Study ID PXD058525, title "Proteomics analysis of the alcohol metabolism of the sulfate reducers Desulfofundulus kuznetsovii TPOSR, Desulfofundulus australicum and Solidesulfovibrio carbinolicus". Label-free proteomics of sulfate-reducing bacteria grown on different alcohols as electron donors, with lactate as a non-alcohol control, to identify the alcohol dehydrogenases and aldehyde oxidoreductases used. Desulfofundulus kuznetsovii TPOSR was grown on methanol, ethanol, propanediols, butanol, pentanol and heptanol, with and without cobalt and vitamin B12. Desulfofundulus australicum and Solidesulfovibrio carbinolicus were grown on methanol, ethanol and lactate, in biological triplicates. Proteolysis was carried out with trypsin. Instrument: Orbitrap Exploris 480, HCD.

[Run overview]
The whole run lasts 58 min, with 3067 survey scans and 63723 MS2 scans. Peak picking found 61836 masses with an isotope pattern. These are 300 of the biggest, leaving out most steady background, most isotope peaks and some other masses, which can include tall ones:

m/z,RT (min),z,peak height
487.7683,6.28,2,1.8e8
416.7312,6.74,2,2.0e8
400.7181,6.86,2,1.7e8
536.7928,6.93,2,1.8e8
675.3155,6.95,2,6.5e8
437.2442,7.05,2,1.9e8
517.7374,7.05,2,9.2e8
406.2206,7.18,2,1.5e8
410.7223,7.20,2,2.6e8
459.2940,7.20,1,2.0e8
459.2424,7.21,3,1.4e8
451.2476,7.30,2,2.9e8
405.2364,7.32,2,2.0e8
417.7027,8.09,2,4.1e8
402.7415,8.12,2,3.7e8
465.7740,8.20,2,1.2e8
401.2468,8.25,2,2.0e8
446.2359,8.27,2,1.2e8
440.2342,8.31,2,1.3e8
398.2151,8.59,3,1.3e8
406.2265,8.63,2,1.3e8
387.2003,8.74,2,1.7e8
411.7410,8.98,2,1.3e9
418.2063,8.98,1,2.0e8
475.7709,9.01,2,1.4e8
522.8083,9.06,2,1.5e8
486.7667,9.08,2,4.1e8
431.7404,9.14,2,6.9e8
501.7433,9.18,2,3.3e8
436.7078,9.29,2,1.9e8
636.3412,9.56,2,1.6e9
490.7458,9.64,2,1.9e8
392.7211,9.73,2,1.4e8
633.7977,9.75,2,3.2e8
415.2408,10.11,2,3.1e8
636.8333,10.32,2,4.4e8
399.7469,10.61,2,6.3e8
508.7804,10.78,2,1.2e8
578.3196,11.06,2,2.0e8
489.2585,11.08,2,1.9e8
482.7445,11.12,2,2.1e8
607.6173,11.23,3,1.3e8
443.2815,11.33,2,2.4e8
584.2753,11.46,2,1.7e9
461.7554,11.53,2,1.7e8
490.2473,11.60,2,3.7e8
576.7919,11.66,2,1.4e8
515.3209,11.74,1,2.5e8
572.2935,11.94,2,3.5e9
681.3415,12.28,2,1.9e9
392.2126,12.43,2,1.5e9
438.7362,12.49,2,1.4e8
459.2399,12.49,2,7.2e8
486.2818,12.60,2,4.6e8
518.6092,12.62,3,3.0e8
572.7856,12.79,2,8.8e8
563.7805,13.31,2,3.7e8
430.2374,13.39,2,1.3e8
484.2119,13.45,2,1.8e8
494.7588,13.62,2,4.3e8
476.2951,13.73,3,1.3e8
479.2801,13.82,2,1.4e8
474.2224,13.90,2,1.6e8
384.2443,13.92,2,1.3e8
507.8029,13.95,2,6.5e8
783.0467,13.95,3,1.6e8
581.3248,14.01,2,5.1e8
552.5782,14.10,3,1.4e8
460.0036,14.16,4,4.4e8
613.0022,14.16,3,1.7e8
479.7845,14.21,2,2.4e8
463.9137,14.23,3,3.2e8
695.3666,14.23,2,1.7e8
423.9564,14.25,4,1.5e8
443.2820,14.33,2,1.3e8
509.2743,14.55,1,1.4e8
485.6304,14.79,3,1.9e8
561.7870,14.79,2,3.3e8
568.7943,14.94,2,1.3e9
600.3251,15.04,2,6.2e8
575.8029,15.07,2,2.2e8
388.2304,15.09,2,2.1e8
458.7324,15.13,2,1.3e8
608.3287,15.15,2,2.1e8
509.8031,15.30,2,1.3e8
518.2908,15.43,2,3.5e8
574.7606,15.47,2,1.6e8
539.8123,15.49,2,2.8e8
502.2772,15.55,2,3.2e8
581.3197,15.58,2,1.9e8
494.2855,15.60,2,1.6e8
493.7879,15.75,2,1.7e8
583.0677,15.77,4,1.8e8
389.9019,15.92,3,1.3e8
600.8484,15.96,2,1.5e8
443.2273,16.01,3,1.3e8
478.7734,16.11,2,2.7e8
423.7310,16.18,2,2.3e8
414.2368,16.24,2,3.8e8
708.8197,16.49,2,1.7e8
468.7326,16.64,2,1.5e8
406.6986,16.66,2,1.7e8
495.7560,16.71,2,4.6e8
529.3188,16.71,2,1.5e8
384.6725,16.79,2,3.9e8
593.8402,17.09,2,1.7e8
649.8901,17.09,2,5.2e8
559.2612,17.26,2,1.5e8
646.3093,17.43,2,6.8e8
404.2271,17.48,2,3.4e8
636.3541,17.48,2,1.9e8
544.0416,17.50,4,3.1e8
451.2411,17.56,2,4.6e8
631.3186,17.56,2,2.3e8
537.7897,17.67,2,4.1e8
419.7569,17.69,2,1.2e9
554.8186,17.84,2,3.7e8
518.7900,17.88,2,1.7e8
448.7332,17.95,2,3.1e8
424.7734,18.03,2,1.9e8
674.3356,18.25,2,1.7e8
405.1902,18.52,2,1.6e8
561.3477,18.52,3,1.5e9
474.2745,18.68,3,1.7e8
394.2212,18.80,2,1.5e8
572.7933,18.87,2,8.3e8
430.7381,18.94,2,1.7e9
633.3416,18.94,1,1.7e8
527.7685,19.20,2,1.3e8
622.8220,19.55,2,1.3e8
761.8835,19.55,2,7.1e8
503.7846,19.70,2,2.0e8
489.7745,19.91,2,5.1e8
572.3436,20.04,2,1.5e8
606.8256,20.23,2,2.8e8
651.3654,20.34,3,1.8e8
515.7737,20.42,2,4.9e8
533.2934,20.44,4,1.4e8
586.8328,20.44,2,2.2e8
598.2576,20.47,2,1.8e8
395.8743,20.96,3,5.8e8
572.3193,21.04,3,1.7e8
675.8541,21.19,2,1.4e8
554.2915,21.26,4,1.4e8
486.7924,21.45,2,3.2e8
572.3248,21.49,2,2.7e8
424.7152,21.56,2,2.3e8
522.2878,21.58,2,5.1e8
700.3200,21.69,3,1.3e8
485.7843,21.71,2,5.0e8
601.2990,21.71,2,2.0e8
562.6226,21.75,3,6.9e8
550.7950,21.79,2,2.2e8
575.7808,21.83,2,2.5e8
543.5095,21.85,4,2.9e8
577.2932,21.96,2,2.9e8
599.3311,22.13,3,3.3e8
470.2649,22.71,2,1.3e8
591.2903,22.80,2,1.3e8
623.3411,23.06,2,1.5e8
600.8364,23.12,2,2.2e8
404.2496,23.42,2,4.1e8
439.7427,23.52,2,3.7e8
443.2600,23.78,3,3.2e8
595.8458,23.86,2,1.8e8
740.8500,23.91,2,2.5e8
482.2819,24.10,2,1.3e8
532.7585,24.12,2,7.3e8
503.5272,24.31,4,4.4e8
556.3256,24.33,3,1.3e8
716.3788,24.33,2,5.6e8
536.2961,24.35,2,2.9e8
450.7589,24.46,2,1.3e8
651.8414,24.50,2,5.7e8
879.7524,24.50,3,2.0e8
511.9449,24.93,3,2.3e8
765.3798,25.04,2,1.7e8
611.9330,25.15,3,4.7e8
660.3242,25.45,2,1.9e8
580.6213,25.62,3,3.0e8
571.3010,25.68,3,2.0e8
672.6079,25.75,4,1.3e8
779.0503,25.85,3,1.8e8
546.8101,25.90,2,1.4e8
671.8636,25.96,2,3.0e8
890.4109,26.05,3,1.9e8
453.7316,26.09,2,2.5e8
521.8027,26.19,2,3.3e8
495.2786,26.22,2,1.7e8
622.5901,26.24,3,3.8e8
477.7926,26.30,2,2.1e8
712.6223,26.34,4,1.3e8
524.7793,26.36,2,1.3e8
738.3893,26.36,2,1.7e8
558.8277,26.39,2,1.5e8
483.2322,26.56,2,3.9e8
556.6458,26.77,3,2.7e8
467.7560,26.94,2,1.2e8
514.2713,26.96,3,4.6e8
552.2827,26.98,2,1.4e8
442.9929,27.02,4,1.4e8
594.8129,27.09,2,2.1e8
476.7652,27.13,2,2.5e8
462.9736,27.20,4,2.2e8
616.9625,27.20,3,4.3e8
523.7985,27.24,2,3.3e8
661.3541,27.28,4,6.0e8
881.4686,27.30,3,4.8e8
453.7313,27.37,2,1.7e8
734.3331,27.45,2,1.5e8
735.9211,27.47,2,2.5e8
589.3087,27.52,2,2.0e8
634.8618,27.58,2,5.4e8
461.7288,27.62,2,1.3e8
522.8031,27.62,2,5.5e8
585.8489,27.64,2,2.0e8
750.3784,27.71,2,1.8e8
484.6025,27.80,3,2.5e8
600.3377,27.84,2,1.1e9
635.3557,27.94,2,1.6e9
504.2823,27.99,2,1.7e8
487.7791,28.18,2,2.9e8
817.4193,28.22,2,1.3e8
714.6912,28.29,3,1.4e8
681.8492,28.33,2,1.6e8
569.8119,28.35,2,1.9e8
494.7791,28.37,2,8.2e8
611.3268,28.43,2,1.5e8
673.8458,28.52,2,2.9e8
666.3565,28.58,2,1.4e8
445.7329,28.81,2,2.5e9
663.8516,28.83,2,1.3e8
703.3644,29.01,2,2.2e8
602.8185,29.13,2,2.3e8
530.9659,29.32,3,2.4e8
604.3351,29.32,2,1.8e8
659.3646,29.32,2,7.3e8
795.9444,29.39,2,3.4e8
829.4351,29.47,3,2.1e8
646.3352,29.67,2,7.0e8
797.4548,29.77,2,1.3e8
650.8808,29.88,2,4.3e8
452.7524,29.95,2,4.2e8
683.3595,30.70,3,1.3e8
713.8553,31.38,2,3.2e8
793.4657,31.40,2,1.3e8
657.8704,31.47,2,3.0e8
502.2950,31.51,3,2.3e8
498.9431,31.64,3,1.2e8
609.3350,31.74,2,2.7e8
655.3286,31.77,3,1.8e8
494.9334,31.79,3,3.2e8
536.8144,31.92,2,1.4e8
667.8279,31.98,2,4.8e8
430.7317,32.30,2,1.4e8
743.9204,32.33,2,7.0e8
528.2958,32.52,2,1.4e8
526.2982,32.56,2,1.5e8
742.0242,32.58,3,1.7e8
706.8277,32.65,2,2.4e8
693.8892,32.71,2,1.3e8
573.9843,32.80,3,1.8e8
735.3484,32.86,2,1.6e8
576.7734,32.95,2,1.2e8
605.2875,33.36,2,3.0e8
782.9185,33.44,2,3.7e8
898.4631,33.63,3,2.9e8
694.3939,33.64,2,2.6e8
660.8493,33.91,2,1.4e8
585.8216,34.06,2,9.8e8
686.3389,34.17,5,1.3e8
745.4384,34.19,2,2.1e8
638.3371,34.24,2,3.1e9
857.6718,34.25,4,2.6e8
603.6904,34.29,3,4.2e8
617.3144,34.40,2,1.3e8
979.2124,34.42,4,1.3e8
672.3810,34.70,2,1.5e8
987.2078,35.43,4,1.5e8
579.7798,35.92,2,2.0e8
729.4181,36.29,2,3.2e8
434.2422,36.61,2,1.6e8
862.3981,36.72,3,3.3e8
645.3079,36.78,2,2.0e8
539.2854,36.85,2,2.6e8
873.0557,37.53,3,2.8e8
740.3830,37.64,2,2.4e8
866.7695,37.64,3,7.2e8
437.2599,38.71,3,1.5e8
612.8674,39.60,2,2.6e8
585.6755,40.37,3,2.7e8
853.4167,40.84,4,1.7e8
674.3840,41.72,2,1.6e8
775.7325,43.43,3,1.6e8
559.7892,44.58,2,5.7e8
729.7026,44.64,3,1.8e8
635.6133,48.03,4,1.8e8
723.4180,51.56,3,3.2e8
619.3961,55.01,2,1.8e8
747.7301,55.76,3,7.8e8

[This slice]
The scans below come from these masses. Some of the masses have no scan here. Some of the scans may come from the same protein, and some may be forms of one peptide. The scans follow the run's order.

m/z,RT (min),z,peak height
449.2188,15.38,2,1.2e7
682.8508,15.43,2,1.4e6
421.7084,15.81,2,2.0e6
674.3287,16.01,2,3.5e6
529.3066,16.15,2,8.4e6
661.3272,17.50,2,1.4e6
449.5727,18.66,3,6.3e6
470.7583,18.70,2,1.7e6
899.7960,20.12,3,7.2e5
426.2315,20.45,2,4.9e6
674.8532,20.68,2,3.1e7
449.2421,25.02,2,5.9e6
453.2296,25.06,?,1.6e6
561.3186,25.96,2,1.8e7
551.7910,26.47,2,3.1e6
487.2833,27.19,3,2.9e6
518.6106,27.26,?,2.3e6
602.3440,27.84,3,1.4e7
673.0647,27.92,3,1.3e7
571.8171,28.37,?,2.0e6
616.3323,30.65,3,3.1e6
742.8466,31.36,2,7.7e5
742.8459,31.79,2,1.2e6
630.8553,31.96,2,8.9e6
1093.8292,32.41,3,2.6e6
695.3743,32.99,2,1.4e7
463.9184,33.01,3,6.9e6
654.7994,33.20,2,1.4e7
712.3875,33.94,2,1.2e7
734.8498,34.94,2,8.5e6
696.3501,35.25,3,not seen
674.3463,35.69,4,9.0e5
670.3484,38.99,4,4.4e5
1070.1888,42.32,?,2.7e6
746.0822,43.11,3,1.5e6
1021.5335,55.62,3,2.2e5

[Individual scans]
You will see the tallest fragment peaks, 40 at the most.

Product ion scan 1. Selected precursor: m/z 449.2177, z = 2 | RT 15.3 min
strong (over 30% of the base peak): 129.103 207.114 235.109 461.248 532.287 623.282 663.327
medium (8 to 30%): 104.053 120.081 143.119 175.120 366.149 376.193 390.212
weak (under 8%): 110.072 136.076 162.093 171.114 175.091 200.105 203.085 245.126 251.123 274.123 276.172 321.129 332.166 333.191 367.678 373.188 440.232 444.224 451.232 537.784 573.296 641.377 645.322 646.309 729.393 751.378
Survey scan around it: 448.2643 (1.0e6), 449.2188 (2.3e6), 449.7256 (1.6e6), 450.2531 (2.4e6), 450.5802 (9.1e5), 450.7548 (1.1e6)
Best candidate: SFMAAGASR
Assignment confidence: high, 99%
Source protein: Phenylacetate-coenzyme A ligase (C3Y92_11740, A0A4P6HLJ0, Solidesulfovibrio carbinolicus)
Assignments: 175.120 (y1 +R); 333.191 (y3 +AS); 390.212 (y4 +G); 461.248 (y5 +A); 532.287 (y6 +A); 663.327 (y7 +M); 332.166 (y7^2); 235.109 (b2 +SF); 366.149 (b3 +M); 245.126 (y2-NH3); 373.188 (y4-NH3); 444.224 (y5-NH3); 645.322 (y7-H2O); 207.114 (a2); 175.091 (int(MA-CO)); 200.105 (int(AAG)); 203.085 (int(MA)); 274.123 (int(MAA)); 104.053 (imm(M)); 120.081 (imm(F))

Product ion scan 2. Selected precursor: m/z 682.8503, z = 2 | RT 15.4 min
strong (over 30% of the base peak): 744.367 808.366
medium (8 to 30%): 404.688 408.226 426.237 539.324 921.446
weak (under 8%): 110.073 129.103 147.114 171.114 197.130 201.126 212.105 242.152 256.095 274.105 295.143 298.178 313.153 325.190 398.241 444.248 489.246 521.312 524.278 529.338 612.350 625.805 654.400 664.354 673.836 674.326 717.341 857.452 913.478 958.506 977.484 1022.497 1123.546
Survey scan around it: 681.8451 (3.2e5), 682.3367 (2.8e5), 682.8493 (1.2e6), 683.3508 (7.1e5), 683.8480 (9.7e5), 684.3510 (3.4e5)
Best candidate: LGATTIPM[+15.9949]SGGSTR
Assignment confidence: fairly high, 90%
Source protein: Phenylacetate-coenzyme A ligase (C3Y92_11740, A0A4P6HLJ0, Solidesulfovibrio carbinolicus)
Assignments: 808.366 (y8); 404.688 (y8^2); 921.446 (y9 +I); 1022.497 (y10 +T); 1123.546 (y11 +T); 171.114 (b2 +LG); 242.152 (b3 +A); 444.248 (b5 +TT); 744.367 (y8-CH4SO); 857.452 (y9-CH4SO); 958.506 (y10-CH4SO); 325.190 (b4-H2O); 426.237 (b5-H2O); 539.324 (b6-H2O); 673.836 (prec-H2O^2)

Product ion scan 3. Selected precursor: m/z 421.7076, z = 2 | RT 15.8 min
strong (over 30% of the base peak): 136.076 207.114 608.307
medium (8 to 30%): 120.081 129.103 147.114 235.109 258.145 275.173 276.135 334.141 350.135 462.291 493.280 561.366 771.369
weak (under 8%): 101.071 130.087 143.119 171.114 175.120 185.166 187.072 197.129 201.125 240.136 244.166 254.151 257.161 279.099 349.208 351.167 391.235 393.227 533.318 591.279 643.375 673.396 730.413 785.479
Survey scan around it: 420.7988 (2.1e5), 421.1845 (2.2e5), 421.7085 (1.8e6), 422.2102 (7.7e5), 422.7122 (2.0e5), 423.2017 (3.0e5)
Best candidate: AYDAFQK
Assignment confidence: high, 99%
Source protein: Peptide-binding protein (C3Y92_03990, A0A4P6HJ31, Solidesulfovibrio carbinolicus)
Assignments: 147.114 (y1 +K); 275.173 (y2 +Q); 493.280 (y4 +AF); 608.307 (y5 +D); 771.369 (y6 +Y); 235.109 (b2 +AY); 350.135 (b3 +D); 129.103 (y1-H2O); 130.087 (y1-NH3); 257.161 (y2-H2O); 258.145 (y2-NH3); 591.279 (y5-NH3); 207.114 (a2); 187.072 (int(DA)); 276.135 (int(FQ)); 279.099 (int(YD)); 334.141 (int(DAF)); 101.071 (imm(Q)); 120.081 (imm(F)); 136.076 (imm(Y))

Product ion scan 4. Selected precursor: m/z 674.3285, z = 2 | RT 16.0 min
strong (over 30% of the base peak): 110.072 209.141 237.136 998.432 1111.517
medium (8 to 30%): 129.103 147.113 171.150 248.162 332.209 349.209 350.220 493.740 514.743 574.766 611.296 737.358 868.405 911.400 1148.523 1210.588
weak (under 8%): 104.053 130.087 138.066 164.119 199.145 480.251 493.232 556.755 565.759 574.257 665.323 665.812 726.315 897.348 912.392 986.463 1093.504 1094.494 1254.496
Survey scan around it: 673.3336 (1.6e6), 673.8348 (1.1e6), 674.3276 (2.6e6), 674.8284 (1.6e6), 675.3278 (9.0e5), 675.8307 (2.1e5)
Best candidate: HVLSGQDMMTTK
Assignment confidence: high, 99%
Source protein: Peptide-binding protein (C3Y92_03990, A0A4P6HJ31, Solidesulfovibrio carbinolicus)
Assignments: 147.113 (y1 +K); 248.162 (y2 +T); 349.209 (y3 +T); 480.251 (y4 +M); 611.296 (y5 +M); 726.315 (y6 +D); 911.400 (y8 +GQ); 998.432 (y9 +S); 1111.517 (y10 +L); 1210.588 (y11 +V); 237.136 (b2 +HV); 350.220 (b3 +L); 737.358 (b7); 868.405 (b8 +M); 129.103 (y1-H2O); 130.087 (y1-NH3); 1093.504 (y10-H2O); 1094.494 (y10-NH3); 332.209 (b3-H2O); 209.141 (a2); 665.323 (prec-H2O^2); 665.812 (prec-NH3^2); 104.053 (imm(M)); 110.072 (imm(H))

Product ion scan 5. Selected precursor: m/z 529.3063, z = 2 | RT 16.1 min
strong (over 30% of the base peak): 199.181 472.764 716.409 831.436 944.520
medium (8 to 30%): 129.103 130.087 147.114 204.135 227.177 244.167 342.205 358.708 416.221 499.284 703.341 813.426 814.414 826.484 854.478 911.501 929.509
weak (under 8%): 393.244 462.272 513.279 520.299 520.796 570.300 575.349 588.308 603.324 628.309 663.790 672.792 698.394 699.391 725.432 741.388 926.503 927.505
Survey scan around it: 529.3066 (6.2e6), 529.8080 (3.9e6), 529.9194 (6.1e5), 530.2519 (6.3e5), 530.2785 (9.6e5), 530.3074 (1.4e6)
Best candidate: ILDLRNEGK
Assignment confidence: high, 99%
Source protein: Phenylacetate-coenzyme A ligase (C3Y92_11740, A0A4P6HLJ0, Solidesulfovibrio carbinolicus)
Assignments: 147.114 (y1 +K); 204.135 (y2 +G); 603.324 (y5 +RNE); 716.409 (y6 +L); 358.708 (y6^2); 831.436 (y7 +D); 416.221 (y7^2); 944.520 (y8 +L); 472.764 (y8^2); 227.177 (b2 +IL); 342.205 (b3 +D); 725.432 (b6 +LRN); 854.478 (b7 +E); 911.501 (b8 +G); 129.103 (y1-H2O); 130.087 (y1-NH3); 698.394 (y6-H2O); 813.426 (y7-H2O); 814.414 (y7-NH3); 926.503 (y8-H2O); 199.181 (a2); 826.484 (a7); 520.299 (prec-H2O^2); 520.796 (prec-NH3^2); 513.279 (int(LRNE)); 927.505 (y8-H2O iso1)

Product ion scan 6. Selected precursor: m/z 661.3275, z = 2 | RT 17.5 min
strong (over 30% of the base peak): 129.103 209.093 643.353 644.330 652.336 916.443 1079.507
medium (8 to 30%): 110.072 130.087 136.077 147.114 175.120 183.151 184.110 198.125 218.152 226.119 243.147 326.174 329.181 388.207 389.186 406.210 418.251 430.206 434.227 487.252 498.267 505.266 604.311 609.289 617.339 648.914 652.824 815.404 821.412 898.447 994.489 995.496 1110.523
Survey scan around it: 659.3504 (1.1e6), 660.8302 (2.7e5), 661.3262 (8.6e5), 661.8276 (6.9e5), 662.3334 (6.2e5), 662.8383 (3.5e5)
Best candidate: NKYTYFASEAK
Assignment confidence: high, 99%
Source protein: Rubrerythrin (SAMN02745219_03239, A0A1M6LTK3, Desulfofundulus thermosubterraneus)
Assignments: 147.114 (y1 +K); 218.152 (y2 +A); 434.227 (y4 +SE); 505.266 (y5 +A); 652.336 (y6 +F); 815.404 (y7 +Y); 916.443 (y8 +T); 1079.507 (y9 +Y); 604.311 (y10^2 +K); 243.147 (b2 +NK); 406.210 (b3 +Y); 129.103 (y1-H2O); 130.087 (y1-NH3); 329.181 (y3-H2O); 487.252 (y5-H2O); 898.447 (y8-H2O); 226.119 (b2-NH3); 388.207 (b3-H2O); 389.186 (b3-NH3); 652.824 (prec-NH3^2); 136.077 (imm(Y))

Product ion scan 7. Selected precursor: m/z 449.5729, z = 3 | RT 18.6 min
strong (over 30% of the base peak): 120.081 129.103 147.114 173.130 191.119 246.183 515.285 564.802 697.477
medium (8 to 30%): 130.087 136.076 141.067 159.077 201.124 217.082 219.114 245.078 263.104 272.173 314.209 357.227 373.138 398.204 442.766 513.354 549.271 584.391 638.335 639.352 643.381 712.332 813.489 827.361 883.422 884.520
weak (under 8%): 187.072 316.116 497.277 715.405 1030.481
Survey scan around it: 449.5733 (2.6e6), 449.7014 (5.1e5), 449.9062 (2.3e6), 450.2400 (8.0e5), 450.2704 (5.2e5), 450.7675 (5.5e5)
Best candidate: AFDEAGIKPGDVK
Assignment confidence: high, 99%
Source protein: Phenylacetate-coenzyme A ligase (C3Y92_11740, A0A4P6HLJ0, Solidesulfovibrio carbinolicus)
Assignments: 147.114 (y1 +K); 246.183 (y2 +V); 515.285 (y5 +PGD); 643.381 (y6 +K); 813.489 (y8 +GI); 884.520 (y9 +A); 442.766 (y9^2); 564.802 (y11^2 +DE); 638.335 (y12^2 +F); 219.114 (b2 +AF); 129.103 (y1-H2O); 130.087 (y1-NH3); 497.277 (y5-H2O); 191.119 (a2); 217.082 (int(DE-CO)); 245.078 (int(DE)); 263.104 (int(FD)); 316.116 (int(DEA)); 373.138 (int(DEAG)); 398.204 (int(KPGD)); 120.081 (imm(F))

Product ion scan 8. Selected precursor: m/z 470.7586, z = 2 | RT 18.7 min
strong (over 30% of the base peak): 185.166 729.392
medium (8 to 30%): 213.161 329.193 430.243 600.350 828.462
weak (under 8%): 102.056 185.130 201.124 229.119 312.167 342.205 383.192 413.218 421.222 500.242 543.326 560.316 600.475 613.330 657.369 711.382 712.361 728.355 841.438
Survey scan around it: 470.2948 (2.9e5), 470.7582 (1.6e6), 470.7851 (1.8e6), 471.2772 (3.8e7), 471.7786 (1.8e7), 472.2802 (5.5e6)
Best candidate: VLDIMHGR
Assignment confidence: high, 99%
Source protein: 3D domain-containing protein (C3Y92_13685, A0A4P6HMF0, Solidesulfovibrio carbinolicus)
Assignments: 500.242 (y4); 613.330 (y5 +I); 728.355 (y6 +D); 841.438 (y7 +L); 421.222 (y7^2); 213.161 (b2 +VL); 185.166 (a2); 342.205 (int(LDI))

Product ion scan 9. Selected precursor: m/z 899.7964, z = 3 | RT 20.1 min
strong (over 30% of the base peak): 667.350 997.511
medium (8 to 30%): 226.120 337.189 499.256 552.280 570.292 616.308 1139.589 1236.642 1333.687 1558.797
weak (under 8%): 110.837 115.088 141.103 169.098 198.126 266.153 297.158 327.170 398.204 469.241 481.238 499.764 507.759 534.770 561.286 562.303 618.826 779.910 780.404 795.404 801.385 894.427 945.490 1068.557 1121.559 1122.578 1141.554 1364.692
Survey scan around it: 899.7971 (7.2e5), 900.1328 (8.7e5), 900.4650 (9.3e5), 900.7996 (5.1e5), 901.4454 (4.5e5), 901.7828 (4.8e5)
Best candidate: AATPASAPAQTTAPQPPAAPVGQPETGGR
Assignment confidence: fairly high, 90%
Source protein: Peptide-binding protein (C3Y92_03990, A0A4P6HJ31, Solidesulfovibrio carbinolicus)
Assignments: 616.308 (y6); 801.385 (y8 +GQ); 997.511 (y10 +PV); 1068.557 (y11 +A); 534.770 (y11^2); 618.826 (y13^2 +PA); 1333.687 (y14 +P); 779.910 (y16^2 +PQ); 499.256 (b6); 570.292 (b7 +A); 667.350 (b8 +P); 1139.589 (b13); 1236.642 (b14 +P); 1364.692 (b15 +Q); 1558.797 (b17 +PP); 1122.578 (y12-NH3); 561.286 (y12-H2O^2); 226.120 (b3-H2O); 481.238 (b6-H2O); 552.280 (b7-H2O); 1121.559 (b13-H2O); 115.088 (a2); 141.103 (int(PA-CO)); 169.098 (int(PA)); 266.153 (int(PPA)); 297.158 (int(PAQ)); 327.170 (int(PASA)); 337.189 (int(PPAA)); 398.204 (int(PAQT)); 562.303 (int(PQPPAA))

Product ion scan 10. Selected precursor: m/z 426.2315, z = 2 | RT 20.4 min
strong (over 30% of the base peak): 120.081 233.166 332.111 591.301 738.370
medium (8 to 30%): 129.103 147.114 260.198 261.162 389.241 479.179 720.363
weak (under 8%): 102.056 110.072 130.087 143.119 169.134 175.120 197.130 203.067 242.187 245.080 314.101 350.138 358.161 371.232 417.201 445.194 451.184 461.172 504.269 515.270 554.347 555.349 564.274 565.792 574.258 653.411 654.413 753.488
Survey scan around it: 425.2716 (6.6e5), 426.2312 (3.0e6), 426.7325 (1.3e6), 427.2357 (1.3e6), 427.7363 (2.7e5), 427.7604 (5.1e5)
Best candidate: IFSDEIK
Assignment confidence: high, 99%
Source protein: Phenylacetate-coenzyme A ligase (C3Y92_11740, A0A4P6HLJ0, Solidesulfovibrio carbinolicus)
Assignments: 147.114 (y1 +K); 260.198 (y2 +I); 389.241 (y3 +E); 504.269 (y4 +D); 591.301 (y5 +S); 738.370 (y6 +F); 261.162 (b2 +IF); 129.103 (y1-H2O); 130.087 (y1-NH3); 242.187 (y2-H2O); 371.232 (y3-H2O); 720.363 (y6-H2O); 574.258 (b5-H2O); 233.166 (a2); 203.067 (int(SD)); 245.080 (int(DE)); 314.101 (int(SDE-H2O)); 332.111 (int(SDE)); 350.138 (int(FSD)); 358.161 (int(DEI)); 445.194 (int(SDEI)); 479.179 (int(FSDE)); 102.056 (imm(E)); 120.081 (imm(F))

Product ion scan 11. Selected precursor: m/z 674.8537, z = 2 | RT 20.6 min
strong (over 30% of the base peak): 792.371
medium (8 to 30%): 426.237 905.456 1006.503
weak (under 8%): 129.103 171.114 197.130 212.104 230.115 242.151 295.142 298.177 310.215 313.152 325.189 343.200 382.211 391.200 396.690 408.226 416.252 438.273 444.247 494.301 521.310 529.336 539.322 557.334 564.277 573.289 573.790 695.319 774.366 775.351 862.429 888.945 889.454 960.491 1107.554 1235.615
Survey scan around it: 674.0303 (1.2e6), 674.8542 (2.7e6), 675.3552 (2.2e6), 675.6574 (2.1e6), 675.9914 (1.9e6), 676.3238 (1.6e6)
Against scan 2, this peptide measures about 15.99 Da lighter. Recurring here: scan 2's b2, b3 and b5. Moved by the same mass, divided by the ion's charge: scan 2's y8 to 792.371, y8^2 to 396.690, y9 to 905.456, y10 to 1006.503, y11 to 1107.554.
Best candidate: LGATTIPMSGGSTR
Assignment confidence: high, 99%
Source protein: Phenylacetate-coenzyme A ligase (C3Y92_11740, A0A4P6HLJ0, Solidesulfovibrio carbinolicus)
Assignments: 564.277 (y6); 695.319 (y7 +M); 792.371 (y8 +P); 396.690 (y8^2); 905.456 (y9 +I); 1006.503 (y10 +T); 1107.554 (y11 +T); 1235.615 (y13 +GA); 171.114 (b2 +LG); 242.151 (b3 +A); 343.200 (b4 +T); 444.247 (b5 +T); 557.334 (b6 +I); 774.366 (y8-H2O); 775.351 (y8-NH3); 325.189 (b4-H2O); 426.237 (b5-H2O); 539.322 (b6-H2O); 416.252 (a5); 529.336 (a6); 212.104 (int(GAT-H2O)); 230.115 (int(GAT))

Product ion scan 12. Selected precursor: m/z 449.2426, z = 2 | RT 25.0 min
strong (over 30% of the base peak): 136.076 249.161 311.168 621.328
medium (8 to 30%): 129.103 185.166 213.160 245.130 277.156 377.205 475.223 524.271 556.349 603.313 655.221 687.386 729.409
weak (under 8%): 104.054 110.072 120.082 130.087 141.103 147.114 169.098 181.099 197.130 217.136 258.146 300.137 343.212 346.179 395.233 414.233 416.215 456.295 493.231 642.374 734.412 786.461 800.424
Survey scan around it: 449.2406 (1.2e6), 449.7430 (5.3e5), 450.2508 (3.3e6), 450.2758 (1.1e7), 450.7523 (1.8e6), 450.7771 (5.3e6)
Best candidate: YLPFTEK
Assignment confidence: high, 99%
Source protein: Phenylacetate-coenzyme A ligase (C3Y92_11740, A0A4P6HLJ0, Solidesulfovibrio carbinolicus)
Assignments: 147.114 (y1 +K); 377.205 (y3 +TE); 524.271 (y4 +F); 621.328 (y5 +P); 311.168 (y5^2); 734.412 (y6 +L); 277.156 (b2 +YL); 129.103 (y1-H2O); 130.087 (y1-NH3); 258.146 (y2-H2O); 603.313 (y5-H2O); 249.161 (a2); 217.136 (int(PF-CO)); 245.130 (int(PF)); 346.179 (int(PFT)); 475.223 (int(PFTE)); 120.082 (imm(F)); 136.076 (imm(Y))

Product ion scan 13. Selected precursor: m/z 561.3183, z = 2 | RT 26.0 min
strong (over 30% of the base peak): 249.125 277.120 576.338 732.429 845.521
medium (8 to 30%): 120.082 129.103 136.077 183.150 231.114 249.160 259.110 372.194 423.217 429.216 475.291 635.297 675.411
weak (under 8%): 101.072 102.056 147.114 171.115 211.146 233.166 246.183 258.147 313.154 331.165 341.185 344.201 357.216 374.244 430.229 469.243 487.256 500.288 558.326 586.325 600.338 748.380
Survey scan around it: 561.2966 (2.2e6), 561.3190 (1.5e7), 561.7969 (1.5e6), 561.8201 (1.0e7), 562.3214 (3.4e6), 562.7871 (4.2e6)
Best candidate: EFLGVTTQVK
Assignment confidence: high, 99%
Source protein: Phenylacetate-coenzyme A ligase (C3Y92_11740, A0A4P6HLJ0, Solidesulfovibrio carbinolicus)
Assignments: 147.114 (y1 +K); 246.183 (y2 +V); 374.244 (y3 +Q); 475.291 (y4 +T); 576.338 (y5 +T); 675.411 (y6 +V); 732.429 (y7 +G); 845.521 (y8 +L); 277.120 (b2 +EF); 129.103 (y1-H2O); 357.216 (y3-NH3); 558.326 (y5-H2O); 259.110 (b2-H2O); 372.194 (b3-H2O); 429.216 (b4-H2O); 102.056 (a1); 249.125 (a2); 171.115 (int(LG)); 258.147 (int(GVT)); 313.154 (int(TTQ-H2O)); 331.165 (int(TTQ)); 430.229 (int(VTTQ)); 101.072 (imm(Q)); 120.082 (imm(F))

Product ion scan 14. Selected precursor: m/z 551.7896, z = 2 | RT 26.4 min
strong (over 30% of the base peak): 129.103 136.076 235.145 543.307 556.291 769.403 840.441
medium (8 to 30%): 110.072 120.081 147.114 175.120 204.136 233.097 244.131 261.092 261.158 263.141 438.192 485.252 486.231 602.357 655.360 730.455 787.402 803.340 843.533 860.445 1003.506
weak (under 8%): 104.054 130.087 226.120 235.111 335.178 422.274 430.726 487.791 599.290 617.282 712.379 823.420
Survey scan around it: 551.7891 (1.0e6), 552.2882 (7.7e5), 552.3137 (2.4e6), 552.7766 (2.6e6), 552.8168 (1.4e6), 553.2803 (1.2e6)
Best candidate: VYANVAFYR
Assignment confidence: high, 99%
Source protein: Phenylacetate-coenzyme A ligase (C3Y92_11740, A0A4P6HLJ0, Solidesulfovibrio carbinolicus)
Assignments: 175.120 (y1 +R); 485.252 (y3 +FY); 556.291 (y4 +A); 655.360 (y5 +V); 769.403 (y6 +N); 840.441 (y7 +A); 1003.506 (y8 +Y); 263.141 (b2 +VY); 823.420 (y7-NH3); 235.145 (a2); 235.111 (int(YA)); 120.081 (imm(F)); 136.076 (imm(Y))

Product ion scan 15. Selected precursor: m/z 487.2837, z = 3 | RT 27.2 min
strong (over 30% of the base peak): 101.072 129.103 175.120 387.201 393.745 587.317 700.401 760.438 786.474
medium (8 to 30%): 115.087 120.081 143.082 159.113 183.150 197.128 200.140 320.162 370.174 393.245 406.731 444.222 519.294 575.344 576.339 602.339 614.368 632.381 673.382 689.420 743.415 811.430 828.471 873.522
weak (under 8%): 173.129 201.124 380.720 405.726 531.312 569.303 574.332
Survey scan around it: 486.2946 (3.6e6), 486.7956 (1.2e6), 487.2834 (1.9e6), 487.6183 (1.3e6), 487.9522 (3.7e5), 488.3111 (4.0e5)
Best candidate: AKTFALQIVTPDR
Assignment confidence: high, 98%
Source protein: ATP synthase epsilon chain (atpC, A0A4P6HP31, Solidesulfovibrio carbinolicus)
Assignments: 175.120 (y1 +R); 387.201 (y3 +PD); 587.317 (y5 +VT); 700.401 (y6 +I); 200.140 (b2 +AK); 519.294 (b5 +TFA); 632.381 (b6 +L); 760.438 (b7 +Q); 380.720 (b7^2); 873.522 (b8 +I); 370.174 (y3-NH3); 569.303 (y5-H2O); 811.430 (y7-NH3); 405.726 (y7-H2O^2); 614.368 (b6-H2O); 743.415 (b7-NH3); 173.129 (int(VT-CO)); 201.124 (int(VT)); 320.162 (int(TFA)); 101.072 (imm(Q)); 120.081 (imm(F))

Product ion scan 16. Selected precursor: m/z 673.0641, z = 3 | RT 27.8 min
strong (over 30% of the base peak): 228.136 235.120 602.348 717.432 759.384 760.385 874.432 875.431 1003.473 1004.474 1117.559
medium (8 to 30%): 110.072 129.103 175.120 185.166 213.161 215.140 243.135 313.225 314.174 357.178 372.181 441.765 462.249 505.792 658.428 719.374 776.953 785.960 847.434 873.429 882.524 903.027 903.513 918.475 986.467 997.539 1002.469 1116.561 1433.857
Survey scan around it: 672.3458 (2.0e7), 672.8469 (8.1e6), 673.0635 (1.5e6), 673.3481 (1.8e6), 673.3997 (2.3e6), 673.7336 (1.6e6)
Best candidate: VLPHHPLLLDSHSLGLIR
Assignment confidence: fairly high, 90%
Source protein: Alpha-glucan phosphorylase (C3Y92_19675, A0A4P6HPV6, Solidesulfovibrio carbinolicus)
Assignments: 175.120 (y1 +R); 658.428 (y6); 882.524 (y8 +SH); 441.765 (y8^2); 1433.857 (y13); 717.432 (y13^2); 785.960 (y14^2 +H); 602.348 (y16^3 +PH); 213.161 (b2 +VL); 776.953 (y14-H2O^2); 185.166 (a2); 372.181 (int(PHH)); 110.072 (imm(H))
Another precursor seems to contribute: AGVIENPAEWTR (2+), giving 228.136 (b3); 462.249 (y3); 759.384 (y6); 873.429 (y7); 1002.469 (y8)

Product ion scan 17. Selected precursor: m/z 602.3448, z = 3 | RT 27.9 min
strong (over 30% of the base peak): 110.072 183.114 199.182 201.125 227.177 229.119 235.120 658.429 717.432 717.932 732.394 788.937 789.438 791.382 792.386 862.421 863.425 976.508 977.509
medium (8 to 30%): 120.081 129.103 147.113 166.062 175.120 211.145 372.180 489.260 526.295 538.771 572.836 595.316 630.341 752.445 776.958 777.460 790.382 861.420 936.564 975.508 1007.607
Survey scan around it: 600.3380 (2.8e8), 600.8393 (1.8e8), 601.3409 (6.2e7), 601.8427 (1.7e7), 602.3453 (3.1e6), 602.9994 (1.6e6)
Best candidate: PHHPLLLDSHSLGLIR
Assignment confidence: low, 45%
Source protein: Alpha-glucan phosphorylase (C3Y92_19675, A0A4P6HPV6, Solidesulfovibrio carbinolicus), if the peptide is right
Assignments: 175.120 (y1 +R); 658.429 (y6); 717.432 (y13^2); 235.120 (b2 +PH); 372.180 (b3 +H); 776.958 (y14-H2O^2); 110.072 (imm(H)); 717.932 (y13^2 iso1); 777.460 (y14-H2O^2 iso1)

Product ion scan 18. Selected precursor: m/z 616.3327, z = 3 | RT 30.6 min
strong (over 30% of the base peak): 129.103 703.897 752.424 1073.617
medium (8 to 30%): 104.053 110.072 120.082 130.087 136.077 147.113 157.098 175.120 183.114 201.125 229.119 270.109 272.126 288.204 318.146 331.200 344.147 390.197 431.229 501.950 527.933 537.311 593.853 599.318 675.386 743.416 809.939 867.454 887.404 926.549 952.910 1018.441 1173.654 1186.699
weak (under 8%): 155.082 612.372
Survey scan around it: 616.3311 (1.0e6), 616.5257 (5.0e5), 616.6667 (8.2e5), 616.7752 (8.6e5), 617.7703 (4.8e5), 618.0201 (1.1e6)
Best candidate: LDDPGYLFGTRPLAPSK
Assignment confidence: high, 99%
Source protein: 3D domain-containing protein (C3Y92_13685, A0A4P6HMF0, Solidesulfovibrio carbinolicus)
Assignments: 147.113 (y1 +K); 331.200 (y3 +PS); 612.372 (y6 +PLA); 926.549 (y9 +GTR); 1073.617 (y10 +F); 537.311 (y10^2); 1186.699 (y11 +L); 593.853 (y11^2); 675.386 (y12^2 +Y); 703.897 (y13^2 +G); 752.424 (y14^2 +P); 501.950 (y14^3); 809.939 (y15^2 +D); 867.454 (y16^2 +D); 229.119 (b2 +LD); 344.147 (b3 +D); 129.103 (y1-H2O); 130.087 (y1-NH3); 157.098 (y3-H2O^2); 743.416 (y14-H2O^2); 201.125 (a2); 155.082 (int(PG)); 270.109 (int(DPG)); 318.146 (int(PGY)); 431.229 (int(PGYL)); 120.082 (imm(F)); 136.077 (imm(Y))

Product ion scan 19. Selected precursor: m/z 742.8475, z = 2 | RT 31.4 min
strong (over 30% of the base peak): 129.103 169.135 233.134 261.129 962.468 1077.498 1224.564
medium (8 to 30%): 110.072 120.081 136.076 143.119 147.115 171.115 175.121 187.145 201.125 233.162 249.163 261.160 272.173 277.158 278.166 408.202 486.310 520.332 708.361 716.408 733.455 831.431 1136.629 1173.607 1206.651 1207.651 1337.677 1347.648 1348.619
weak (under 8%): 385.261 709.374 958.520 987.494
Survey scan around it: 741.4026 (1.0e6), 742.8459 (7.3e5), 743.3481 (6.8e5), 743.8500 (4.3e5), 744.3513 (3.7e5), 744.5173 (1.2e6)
Best candidate: M[+15.9949]IFDMDTETLPR
Assignment confidence: high, 99%
Source protein: Phenylacetate-coenzyme A ligase (C3Y92_11740, A0A4P6HLJ0, Solidesulfovibrio carbinolicus)
Assignments: 175.121 (y1 +R); 272.173 (y2 +P); 385.261 (y3 +L); 486.310 (y4 +T); 716.408 (y6 +TE); 831.431 (y7 +D); 962.468 (y8 +M); 1077.498 (y9 +D); 1224.564 (y10 +F); 1337.677 (y11 +I); 261.129 (b2 +M[+15.9949]I); 408.202 (b3 +F); 233.134 (a2); 120.081 (imm(F))

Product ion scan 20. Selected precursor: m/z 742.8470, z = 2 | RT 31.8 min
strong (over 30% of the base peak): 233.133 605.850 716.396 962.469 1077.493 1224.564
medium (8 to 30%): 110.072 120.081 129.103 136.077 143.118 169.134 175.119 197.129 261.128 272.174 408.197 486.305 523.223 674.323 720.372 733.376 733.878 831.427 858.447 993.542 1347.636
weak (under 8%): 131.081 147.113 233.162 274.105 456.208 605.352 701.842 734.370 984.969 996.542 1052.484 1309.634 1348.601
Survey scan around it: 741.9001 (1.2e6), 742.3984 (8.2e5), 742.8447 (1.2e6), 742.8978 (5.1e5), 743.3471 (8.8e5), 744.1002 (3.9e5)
Same precursor as scan 19 and at about the same time. The peaks in common include scan 19's y1, y2, y4, y6, y7, y8, y9 and y10.
Best candidate: M[+15.9949]IFDMDTETLPR
Assignment confidence: high, 99%
Source protein: Phenylacetate-coenzyme A ligase (C3Y92_11740, A0A4P6HLJ0, Solidesulfovibrio carbinolicus)
Assignments: 175.119 (y1 +R); 272.174 (y2 +P); 486.305 (y4 +TL); 716.396 (y6 +TE); 831.427 (y7 +D); 962.469 (y8 +M); 1077.493 (y9 +D); 1224.564 (y10 +F); 261.128 (b2 +M[+15.9949]I); 408.197 (b3 +F); 523.223 (b4 +D); 197.129 (b2-CH4SO); 233.133 (a2); 120.081 (imm(F))

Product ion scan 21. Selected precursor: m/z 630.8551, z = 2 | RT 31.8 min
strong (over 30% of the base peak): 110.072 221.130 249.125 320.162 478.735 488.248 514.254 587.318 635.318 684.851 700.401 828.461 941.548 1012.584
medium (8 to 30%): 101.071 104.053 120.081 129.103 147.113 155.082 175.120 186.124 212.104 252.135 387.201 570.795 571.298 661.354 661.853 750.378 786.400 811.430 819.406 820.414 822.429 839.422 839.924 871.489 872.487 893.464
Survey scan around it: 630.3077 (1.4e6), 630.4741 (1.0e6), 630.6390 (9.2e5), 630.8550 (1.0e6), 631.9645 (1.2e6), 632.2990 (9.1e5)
Relative to scan 15, the neutral mass is about 199.13 Da lighter. Recurring here: scan 15's y1, y3, y5 and y6. Moved by the same mass: that scan's b5 to 320.162 (b3 here).
Best candidate: TFALQIVTPDR
Assignment confidence: high, 99%
Source protein: ATP synthase epsilon chain (atpC, A0A4P6HP31, Solidesulfovibrio carbinolicus)
Assignments: 175.120 (y1 +R); 387.201 (y3 +PD); 488.248 (y4 +T); 587.318 (y5 +V); 700.401 (y6 +I); 828.461 (y7 +Q); 941.548 (y8 +L); 1012.584 (y9 +A); 249.125 (b2 +TF); 320.162 (b3 +A); 811.430 (y7-NH3); 221.130 (a2); 101.071 (imm(Q)); 120.081 (imm(F))

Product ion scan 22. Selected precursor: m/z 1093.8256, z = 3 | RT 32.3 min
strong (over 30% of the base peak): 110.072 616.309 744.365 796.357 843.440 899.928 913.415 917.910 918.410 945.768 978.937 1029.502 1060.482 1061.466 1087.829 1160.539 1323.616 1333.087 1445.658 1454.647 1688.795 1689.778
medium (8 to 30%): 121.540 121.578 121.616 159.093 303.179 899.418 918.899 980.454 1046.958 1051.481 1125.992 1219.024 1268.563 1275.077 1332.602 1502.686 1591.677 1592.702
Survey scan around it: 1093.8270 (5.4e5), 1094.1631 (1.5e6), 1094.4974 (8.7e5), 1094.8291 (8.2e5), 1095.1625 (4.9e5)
Best candidate: ETVDMRPVETTADGWHMYMGEVQPSEAGR
Assignment confidence: fairly high, 90%
Source protein: Alpha-glucan phosphorylase (C3Y92_19675, A0A4P6HPV6, Solidesulfovibrio carbinolicus)
Assignments: 303.179 (y3 +AGR); 616.309 (y6 +PSE); 744.365 (y7 +Q); 843.440 (y8 +V); 1029.502 (y10 +GE); 1160.539 (y11 +M); 1323.616 (y12 +Y); 1454.647 (y13 +M); 796.357 (y14^2 +H); 917.910 (y16^2 +GW); 1061.466 (y19^2 +TAD); 1445.658 (b13); 1502.686 (b14 +G); 913.415 (b16^2 +WH); 978.937 (b17^2 +M); 1060.482 (b18^2 +Y); 1125.992 (b19^2 +M); 1219.024 (b21^2 +GE); 1268.563 (b22^2 +V); 1332.602 (b23^2 +Q); 1087.829 (prec-H2O^3); 110.072 (imm(H)); 159.093 (imm(W)); 918.410 (y16^2 iso1)

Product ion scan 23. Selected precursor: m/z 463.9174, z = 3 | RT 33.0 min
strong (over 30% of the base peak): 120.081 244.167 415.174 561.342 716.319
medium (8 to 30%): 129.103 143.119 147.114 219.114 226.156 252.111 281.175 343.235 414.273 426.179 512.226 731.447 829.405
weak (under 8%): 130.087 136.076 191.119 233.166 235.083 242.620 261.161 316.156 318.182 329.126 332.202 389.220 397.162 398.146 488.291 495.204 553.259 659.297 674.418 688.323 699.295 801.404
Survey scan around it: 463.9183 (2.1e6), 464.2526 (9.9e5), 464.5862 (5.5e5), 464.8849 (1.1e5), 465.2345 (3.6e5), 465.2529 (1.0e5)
Best candidate: NHYPFGLFAVPK
Assignment confidence: high, 99%
Source protein: Phenylacetate-coenzyme A ligase (C3Y92_11740, A0A4P6HLJ0, Solidesulfovibrio carbinolicus)
Assignments: 147.114 (y1 +K); 244.167 (y2 +P); 343.235 (y3 +V); 414.273 (y4 +A); 561.342 (y5 +F); 281.175 (y5^2); 731.447 (y7 +GL); 488.291 (y9^2 +PF); 252.111 (b2 +NH); 415.174 (b3 +Y); 512.226 (b4 +P); 659.297 (b5 +F); 716.319 (b6 +G); 829.405 (b7 +L); 129.103 (y1-H2O); 130.087 (y1-NH3); 226.156 (y2-H2O); 235.083 (b2-NH3); 397.162 (b3-H2O); 398.146 (b3-NH3); 495.204 (b4-NH3); 699.295 (b6-NH3); 688.323 (a6); 801.404 (a7); 191.119 (int(FA-CO)); 219.114 (int(FA)); 233.166 (int(LF-CO)); 261.161 (int(LF)); 318.182 (int(FGL)); 389.220 (int(GLFA)); 120.081 (imm(F)); 136.076 (imm(Y))

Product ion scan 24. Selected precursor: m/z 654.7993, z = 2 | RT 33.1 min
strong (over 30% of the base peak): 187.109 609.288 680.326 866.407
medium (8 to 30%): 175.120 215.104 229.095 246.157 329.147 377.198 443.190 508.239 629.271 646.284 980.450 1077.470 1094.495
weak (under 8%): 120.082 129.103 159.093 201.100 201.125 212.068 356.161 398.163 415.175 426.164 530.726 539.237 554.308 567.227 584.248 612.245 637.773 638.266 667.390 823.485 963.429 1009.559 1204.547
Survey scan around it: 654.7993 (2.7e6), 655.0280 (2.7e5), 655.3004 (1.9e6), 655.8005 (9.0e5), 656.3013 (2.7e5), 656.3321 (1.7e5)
Best candidate: DVNNWATMMAR
Assignment confidence: high, 99%
Source protein: Phenylacetate-coenzyme A ligase (C3Y92_11740, A0A4P6HLJ0, Solidesulfovibrio carbinolicus)
Assignments: 175.120 (y1 +R); 246.157 (y2 +A); 377.198 (y3 +M); 508.239 (y4 +M); 609.288 (y5 +T); 680.326 (y6 +A); 866.407 (y7 +W); 980.450 (y8 +N); 1094.495 (y9 +N); 215.104 (b2 +DV); 329.147 (b3 +N); 443.190 (b4 +N); 629.271 (b5 +W); 963.429 (y8-NH3); 1077.470 (y9-NH3); 539.237 (y9-NH3^2); 426.164 (b4-NH3); 612.245 (b5-NH3); 187.109 (a2); 646.284 (prec-NH3^2); 201.100 (int(NN-CO)); 229.095 (int(NN)); 415.175 (int(NNW)); 159.093 (imm(W))

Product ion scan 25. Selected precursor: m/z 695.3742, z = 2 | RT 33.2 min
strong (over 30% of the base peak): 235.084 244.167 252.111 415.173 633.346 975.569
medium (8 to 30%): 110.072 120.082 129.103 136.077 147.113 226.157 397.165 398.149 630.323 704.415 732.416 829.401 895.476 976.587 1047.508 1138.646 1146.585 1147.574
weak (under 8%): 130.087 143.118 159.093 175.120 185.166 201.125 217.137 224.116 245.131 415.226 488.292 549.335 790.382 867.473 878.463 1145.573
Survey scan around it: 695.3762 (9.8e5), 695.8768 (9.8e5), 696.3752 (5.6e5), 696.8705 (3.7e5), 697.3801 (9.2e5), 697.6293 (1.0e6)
The same neutral mass as scan 23, in a different charge state and at about the same time. The peaks in common include scan 23's b2, b3, b7, y1, y2 and y9^2.
Best candidate: NHYPFGLFAVPK
Assignment confidence: high, 99%
Source protein: Phenylacetate-coenzyme A ligase (C3Y92_11740, A0A4P6HLJ0, Solidesulfovibrio carbinolicus)
Assignments: 147.113 (y1 +K); 244.167 (y2 +P); 975.569 (y9); 488.292 (y9^2); 1138.646 (y10 +Y); 252.111 (b2 +NH); 415.173 (b3 +Y); 829.401 (b7); 1047.508 (b9 +FA); 1146.585 (b10 +V); 129.103 (y1-H2O); 130.087 (y1-NH3); 226.157 (y2-H2O); 235.084 (b2-NH3); 397.165 (b3-H2O); 398.149 (b3-NH3); 224.116 (a2); 217.137 (int(PF-CO)); 245.131 (int(PF)); 633.346 (int(PFGLFA)); 110.072 (imm(H)); 120.082 (imm(F)); 136.077 (imm(Y))

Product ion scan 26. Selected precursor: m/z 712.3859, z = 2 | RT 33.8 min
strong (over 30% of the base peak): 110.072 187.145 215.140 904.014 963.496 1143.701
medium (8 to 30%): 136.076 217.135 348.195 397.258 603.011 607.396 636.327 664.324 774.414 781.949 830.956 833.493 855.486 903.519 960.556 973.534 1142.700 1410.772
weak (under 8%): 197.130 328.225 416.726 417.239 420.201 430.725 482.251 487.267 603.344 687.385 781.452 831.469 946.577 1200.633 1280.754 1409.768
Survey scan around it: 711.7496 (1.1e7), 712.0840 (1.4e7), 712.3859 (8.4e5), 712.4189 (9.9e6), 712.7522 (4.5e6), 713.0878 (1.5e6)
Best candidate: IAYIPALENYTR
Assignment confidence: low, 60%
Source protein: Alpha-glucan phosphorylase (C3Y92_19675, A0A4P6HPV6, Solidesulfovibrio carbinolicus), if the peptide is right
Assignments: 963.496 (y8); 482.251 (y8^2); 348.195 (b3 +IAY); 136.076 (imm(Y))
Another precursor seems to contribute: TILPFGPQHPVLPEPLHLK (3+), giving 215.140 (b2); 328.225 (b3); 397.258 (y3); 607.396 (y5); 833.493 (y7); 946.577 (y8); 1142.700 (y10)

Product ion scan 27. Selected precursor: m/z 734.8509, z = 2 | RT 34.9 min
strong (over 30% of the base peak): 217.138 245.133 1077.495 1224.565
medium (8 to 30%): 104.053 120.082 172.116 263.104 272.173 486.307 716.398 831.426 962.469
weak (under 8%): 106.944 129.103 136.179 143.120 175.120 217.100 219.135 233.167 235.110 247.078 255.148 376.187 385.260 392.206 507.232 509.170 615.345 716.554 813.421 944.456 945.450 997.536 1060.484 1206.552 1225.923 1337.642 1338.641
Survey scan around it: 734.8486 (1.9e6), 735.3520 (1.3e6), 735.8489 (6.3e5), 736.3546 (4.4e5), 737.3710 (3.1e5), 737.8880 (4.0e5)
Relative to scan 20, this peptide measures about 15.99 Da lighter. Shared peaks include that scan's y1, y2, y4, y6, y7, y8, y9 and y10. Shifted by that mass: scan 20's b2 to 245.133, b3 to 392.206, b4 to 507.232.
Best candidate: MIFDMDTETLPR
Assignment confidence: high, 99%
Source protein: Phenylacetate-coenzyme A ligase (C3Y92_11740, A0A4P6HLJ0, Solidesulfovibrio carbinolicus)
Assignments: 175.120 (y1 +R); 272.173 (y2 +P); 385.260 (y3 +L); 486.307 (y4 +T); 615.345 (y5 +E); 716.398 (y6 +T); 831.426 (y7 +D); 962.469 (y8 +M); 1077.495 (y9 +D); 1224.565 (y10 +F); 1337.642 (y11 +I); 245.133 (b2 +MI); 392.206 (b3 +F); 507.232 (b4 +D); 255.148 (y2-NH3); 813.421 (y7-H2O); 944.456 (y8-H2O); 945.450 (y8-NH3); 1206.552 (y10-H2O); 217.138 (a2); 235.110 (int(FD-CO)); 247.078 (int(DM)); 263.104 (int(FD)); 376.187 (int(IFD)); 509.170 (int(FDMD)); 104.053 (imm(M)); 120.082 (imm(F)); 1338.641 (y11 iso1)

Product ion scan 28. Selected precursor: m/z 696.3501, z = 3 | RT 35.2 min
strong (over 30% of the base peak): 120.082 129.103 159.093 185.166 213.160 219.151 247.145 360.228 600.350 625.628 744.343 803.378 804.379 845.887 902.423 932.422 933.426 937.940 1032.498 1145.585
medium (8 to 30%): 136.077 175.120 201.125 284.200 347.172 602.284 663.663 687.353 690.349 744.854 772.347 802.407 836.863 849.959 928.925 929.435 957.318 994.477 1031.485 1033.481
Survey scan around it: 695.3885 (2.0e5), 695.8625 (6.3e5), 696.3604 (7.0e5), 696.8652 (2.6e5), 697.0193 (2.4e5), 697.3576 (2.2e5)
Best candidate: no peptide assigned

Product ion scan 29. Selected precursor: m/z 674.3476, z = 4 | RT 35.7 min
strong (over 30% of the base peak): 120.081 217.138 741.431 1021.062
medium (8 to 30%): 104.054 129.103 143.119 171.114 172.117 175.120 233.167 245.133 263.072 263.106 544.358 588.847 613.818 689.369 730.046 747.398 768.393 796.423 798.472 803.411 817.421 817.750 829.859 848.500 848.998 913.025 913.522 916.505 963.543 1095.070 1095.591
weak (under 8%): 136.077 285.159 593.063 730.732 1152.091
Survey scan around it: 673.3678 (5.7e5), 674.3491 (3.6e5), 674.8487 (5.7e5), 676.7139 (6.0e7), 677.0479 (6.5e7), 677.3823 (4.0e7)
Best candidate: MIFDM[+15.9949]DTETLPREELEALQLKR
Assignment confidence: fairly high, 90%
Source protein: Phenylacetate-coenzyme A ligase (C3Y92_11740, A0A4P6HLJ0, Solidesulfovibrio carbinolicus)
Assignments: 175.120 (y1 +R); 544.358 (y4 +QLK); 741.431 (y12^2); 848.500 (y14^2 +TL); 913.025 (y15^2 +E); 963.543 (y16^2 +T); 1021.062 (y17^2 +D); 730.046 (y18^3 +M[+15.9949]); 1152.091 (y19^2 +D); 768.393 (y19^3); 817.421 (y20^3 +F); 245.133 (b2 +MI); 217.138 (a2); 263.072 (int(DM[+15.9949])); 263.106 (int(FD)); 104.054 (imm(M)); 120.081 (imm(F)); 817.750 (y20^3 iso1); 848.998 (y14^2 iso1); 913.522 (y15^2 iso1)

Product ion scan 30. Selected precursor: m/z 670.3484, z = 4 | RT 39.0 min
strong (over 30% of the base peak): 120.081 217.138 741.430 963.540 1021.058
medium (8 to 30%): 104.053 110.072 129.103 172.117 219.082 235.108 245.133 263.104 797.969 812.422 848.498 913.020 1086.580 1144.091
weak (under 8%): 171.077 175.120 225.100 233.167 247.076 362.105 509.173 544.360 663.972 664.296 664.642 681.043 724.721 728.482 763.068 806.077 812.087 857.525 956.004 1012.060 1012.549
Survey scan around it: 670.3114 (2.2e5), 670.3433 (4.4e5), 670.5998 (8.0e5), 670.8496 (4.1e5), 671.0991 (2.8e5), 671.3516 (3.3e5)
Against scan 29, this peptide measures about 16.00 Da lighter. Shared peaks include that scan's b2, y1, y4, y12^2, y14^2, y15^2, y16^2 and y17^2. Shifted by that mass, divided by the ion's charge: scan 29's y18^3 to 724.721, y19^2 to 1144.091, y19^3 to 763.068, y20^3 to 812.087.
Best candidate: MIFDMDTETLPREELEALQLKR
Assignment confidence: high, 99%
Source protein: Phenylacetate-coenzyme A ligase (C3Y92_11740, A0A4P6HLJ0, Solidesulfovibrio carbinolicus)
Assignments: 175.120 (y1 +R); 544.360 (y4 +QLK); 728.482 (y6 +AL); 857.525 (y7 +E); 741.430 (y12^2); 797.969 (y13^2 +L); 848.498 (y14^2 +T); 913.020 (y15^2 +E); 963.540 (y16^2 +T); 1021.058 (y17^2 +D); 681.043 (y17^3); 1086.580 (y18^2 +M); 724.721 (y18^3); 1144.091 (y19^2 +D); 763.068 (y19^3); 812.087 (y20^3 +F); 245.133 (b2 +MI); 1012.060 (y17-H2O^2); 1012.549 (y17-NH3^2); 217.138 (a2); 219.082 (int(DM-CO)); 235.108 (int(FD-CO)); 247.076 (int(DM)); 263.104 (int(FD)); 362.105 (int(DMD)); 509.173 (int(FDMD)); 104.053 (imm(M)); 120.081 (imm(F)); 812.422 (y20^3 iso1)

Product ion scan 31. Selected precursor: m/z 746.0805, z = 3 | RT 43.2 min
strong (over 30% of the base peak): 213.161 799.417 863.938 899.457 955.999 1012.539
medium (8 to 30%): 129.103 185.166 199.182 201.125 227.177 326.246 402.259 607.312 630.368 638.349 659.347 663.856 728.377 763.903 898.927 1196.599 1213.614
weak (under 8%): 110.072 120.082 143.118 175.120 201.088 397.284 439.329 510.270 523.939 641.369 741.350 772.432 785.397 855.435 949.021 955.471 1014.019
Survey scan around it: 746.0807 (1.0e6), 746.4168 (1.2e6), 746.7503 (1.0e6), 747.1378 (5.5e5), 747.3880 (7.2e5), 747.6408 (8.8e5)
Best candidate: VLILAEAAELPEEIDIDRAR
Assignment confidence: high, 99%
Source protein: ATP synthase epsilon chain (atpC, A0A4P6HP31, Solidesulfovibrio carbinolicus)
Assignments: 175.120 (y1 +R); 402.259 (y3 +RA); 630.368 (y5 +ID); 1213.614 (y10); 607.312 (y10^2); 663.856 (y11^2 +L); 728.377 (y12^2 +E); 763.903 (y13^2 +A); 799.417 (y14^2 +A); 863.938 (y15^2 +E); 899.457 (y16^2 +A); 955.999 (y17^2 +L); 1012.539 (y18^2 +I); 213.161 (b2 +VL); 326.246 (b3 +I); 439.329 (b4 +L); 1196.599 (y10-NH3); 185.166 (a2); 199.182 (int(LI-CO)); 201.088 (int(AE)); 227.177 (int(LI))

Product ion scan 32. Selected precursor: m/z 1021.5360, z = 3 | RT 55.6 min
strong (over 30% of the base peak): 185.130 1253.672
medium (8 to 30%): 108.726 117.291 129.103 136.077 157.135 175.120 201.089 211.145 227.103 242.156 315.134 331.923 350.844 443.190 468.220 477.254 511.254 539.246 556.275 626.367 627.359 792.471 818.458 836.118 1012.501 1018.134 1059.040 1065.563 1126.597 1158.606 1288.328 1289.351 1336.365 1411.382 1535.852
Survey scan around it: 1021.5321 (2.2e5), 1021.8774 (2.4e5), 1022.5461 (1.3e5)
Best candidate: not identified

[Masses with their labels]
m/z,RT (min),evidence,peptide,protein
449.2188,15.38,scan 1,SFMAAGASR,Phenylacetate-coenzyme A ligase (A0A4P6HLJ0)
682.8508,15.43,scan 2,LGATTIPM[+15.9949]SGGSTR,Phenylacetate-coenzyme A ligase (A0A4P6HLJ0)
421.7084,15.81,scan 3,AYDAFQK,Peptide-binding protein (A0A4P6HJ31)
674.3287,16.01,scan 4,HVLSGQDMMTTK,Peptide-binding protein (A0A4P6HJ31)
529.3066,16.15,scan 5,ILDLRNEGK,Phenylacetate-coenzyme A ligase (A0A4P6HLJ0)
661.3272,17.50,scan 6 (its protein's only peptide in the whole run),NKYTYFASEAK,Rubrerythrin (A0A1M6LTK3) (rests on one peptide)
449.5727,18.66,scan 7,AFDEAGIKPGDVK,Phenylacetate-coenzyme A ligase (A0A4P6HLJ0)
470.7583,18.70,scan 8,VLDIMHGR,3D domain-containing protein (A0A4P6HMF0)
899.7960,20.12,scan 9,AATPASAPAQTTAPQPPAAPVGQPETGGR,Peptide-binding protein (A0A4P6HJ31)
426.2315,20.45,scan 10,IFSDEIK,Phenylacetate-coenzyme A ligase (A0A4P6HLJ0)
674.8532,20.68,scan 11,LGATTIPMSGGSTR,Phenylacetate-coenzyme A ligase (A0A4P6HLJ0)
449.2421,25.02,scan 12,YLPFTEK,Phenylacetate-coenzyme A ligase (A0A4P6HLJ0)
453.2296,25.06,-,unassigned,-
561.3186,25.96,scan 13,EFLGVTTQVK,Phenylacetate-coenzyme A ligase (A0A4P6HLJ0)
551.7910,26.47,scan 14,VYANVAFYR,Phenylacetate-coenzyme A ligase (A0A4P6HLJ0)
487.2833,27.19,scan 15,AKTFALQIVTPDR,atpC
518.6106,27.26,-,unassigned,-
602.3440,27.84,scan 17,PHHPLLLDSHSLGLIR (only a guess),"Alpha-glucan phosphorylase (A0A4P6HPV6), if the peptide is right"
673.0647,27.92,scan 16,VLPHHPLLLDSHSLGLIR,Alpha-glucan phosphorylase (A0A4P6HPV6)
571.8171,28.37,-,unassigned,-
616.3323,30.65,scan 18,LDDPGYLFGTRPLAPSK,3D domain-containing protein (A0A4P6HMF0)
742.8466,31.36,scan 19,M[+15.9949]IFDMDTETLPR,Phenylacetate-coenzyme A ligase (A0A4P6HLJ0)
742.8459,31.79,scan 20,M[+15.9949]IFDMDTETLPR,Phenylacetate-coenzyme A ligase (A0A4P6HLJ0)
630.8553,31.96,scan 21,TFALQIVTPDR,atpC
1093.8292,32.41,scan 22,ETVDMRPVETTADGWHMYMGEVQPSEAGR,Alpha-glucan phosphorylase (A0A4P6HPV6)
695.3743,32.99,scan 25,NHYPFGLFAVPK,Phenylacetate-coenzyme A ligase (A0A4P6HLJ0)
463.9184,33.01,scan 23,NHYPFGLFAVPK,Phenylacetate-coenzyme A ligase (A0A4P6HLJ0)
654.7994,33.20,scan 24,DVNNWATMMAR,Phenylacetate-coenzyme A ligase (A0A4P6HLJ0)
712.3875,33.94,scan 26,IAYIPALENYTR (uncertain),"Alpha-glucan phosphorylase (A0A4P6HPV6), if the peptide is right"
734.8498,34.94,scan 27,MIFDMDTETLPR,Phenylacetate-coenzyme A ligase (A0A4P6HLJ0)
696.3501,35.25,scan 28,unassigned,-
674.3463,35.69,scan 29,MIFDM[+15.9949]DTETLPREELEALQLKR,Phenylacetate-coenzyme A ligase (A0A4P6HLJ0)
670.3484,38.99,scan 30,MIFDMDTETLPREELEALQLKR,Phenylacetate-coenzyme A ligase (A0A4P6HLJ0)
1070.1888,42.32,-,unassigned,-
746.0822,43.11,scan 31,VLILAEAAELPEEIDIDRAR,atpC
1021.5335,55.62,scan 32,unassigned,-

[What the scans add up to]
- Scans 1, 2, 5, 7, 10, 11, 12, 13, 14, 19, 20, 23, 24, 25, 27, 29 and 30: 12 peptides of Phenylacetate-coenzyme A ligase (C3Y92_11740, A0A4P6HLJ0, Solidesulfovibrio carbinolicus). These scans cover residues 1-22, 30-38, 40-52, 59-65, 70-81, 106-125, 151-164, 380-386, 401-410 and 427-435 of its 435 residues.
- Scans 3, 4 and 9: 3 peptides of Peptide-binding protein (C3Y92_03990, A0A4P6HJ31, Solidesulfovibrio carbinolicus). These scans cover residues 31-59, 196-207 and 502-508 of its 562 residues.
- Scans 8 and 18: 2 peptides of 3D domain-containing protein (C3Y92_13685, A0A4P6HMF0, Solidesulfovibrio carbinolicus). These scans cover residues 52-68 and 132-139 of its 168 residues.
- Scans 15, 21 and 31: 3 peptides of ATP synthase epsilon chain (atpC, A0A4P6HP31, Solidesulfovibrio carbinolicus). These scans cover residues 2-14 and 76-95 of its 143 residues.
- Scans 16 and 22: 2 peptides of Alpha-glucan phosphorylase (C3Y92_19675, A0A4P6HPV6, Solidesulfovibrio carbinolicus). These scans cover residues 799-827 and 834-851 of its 856 residues. Scans 17 and 26 may belong here too.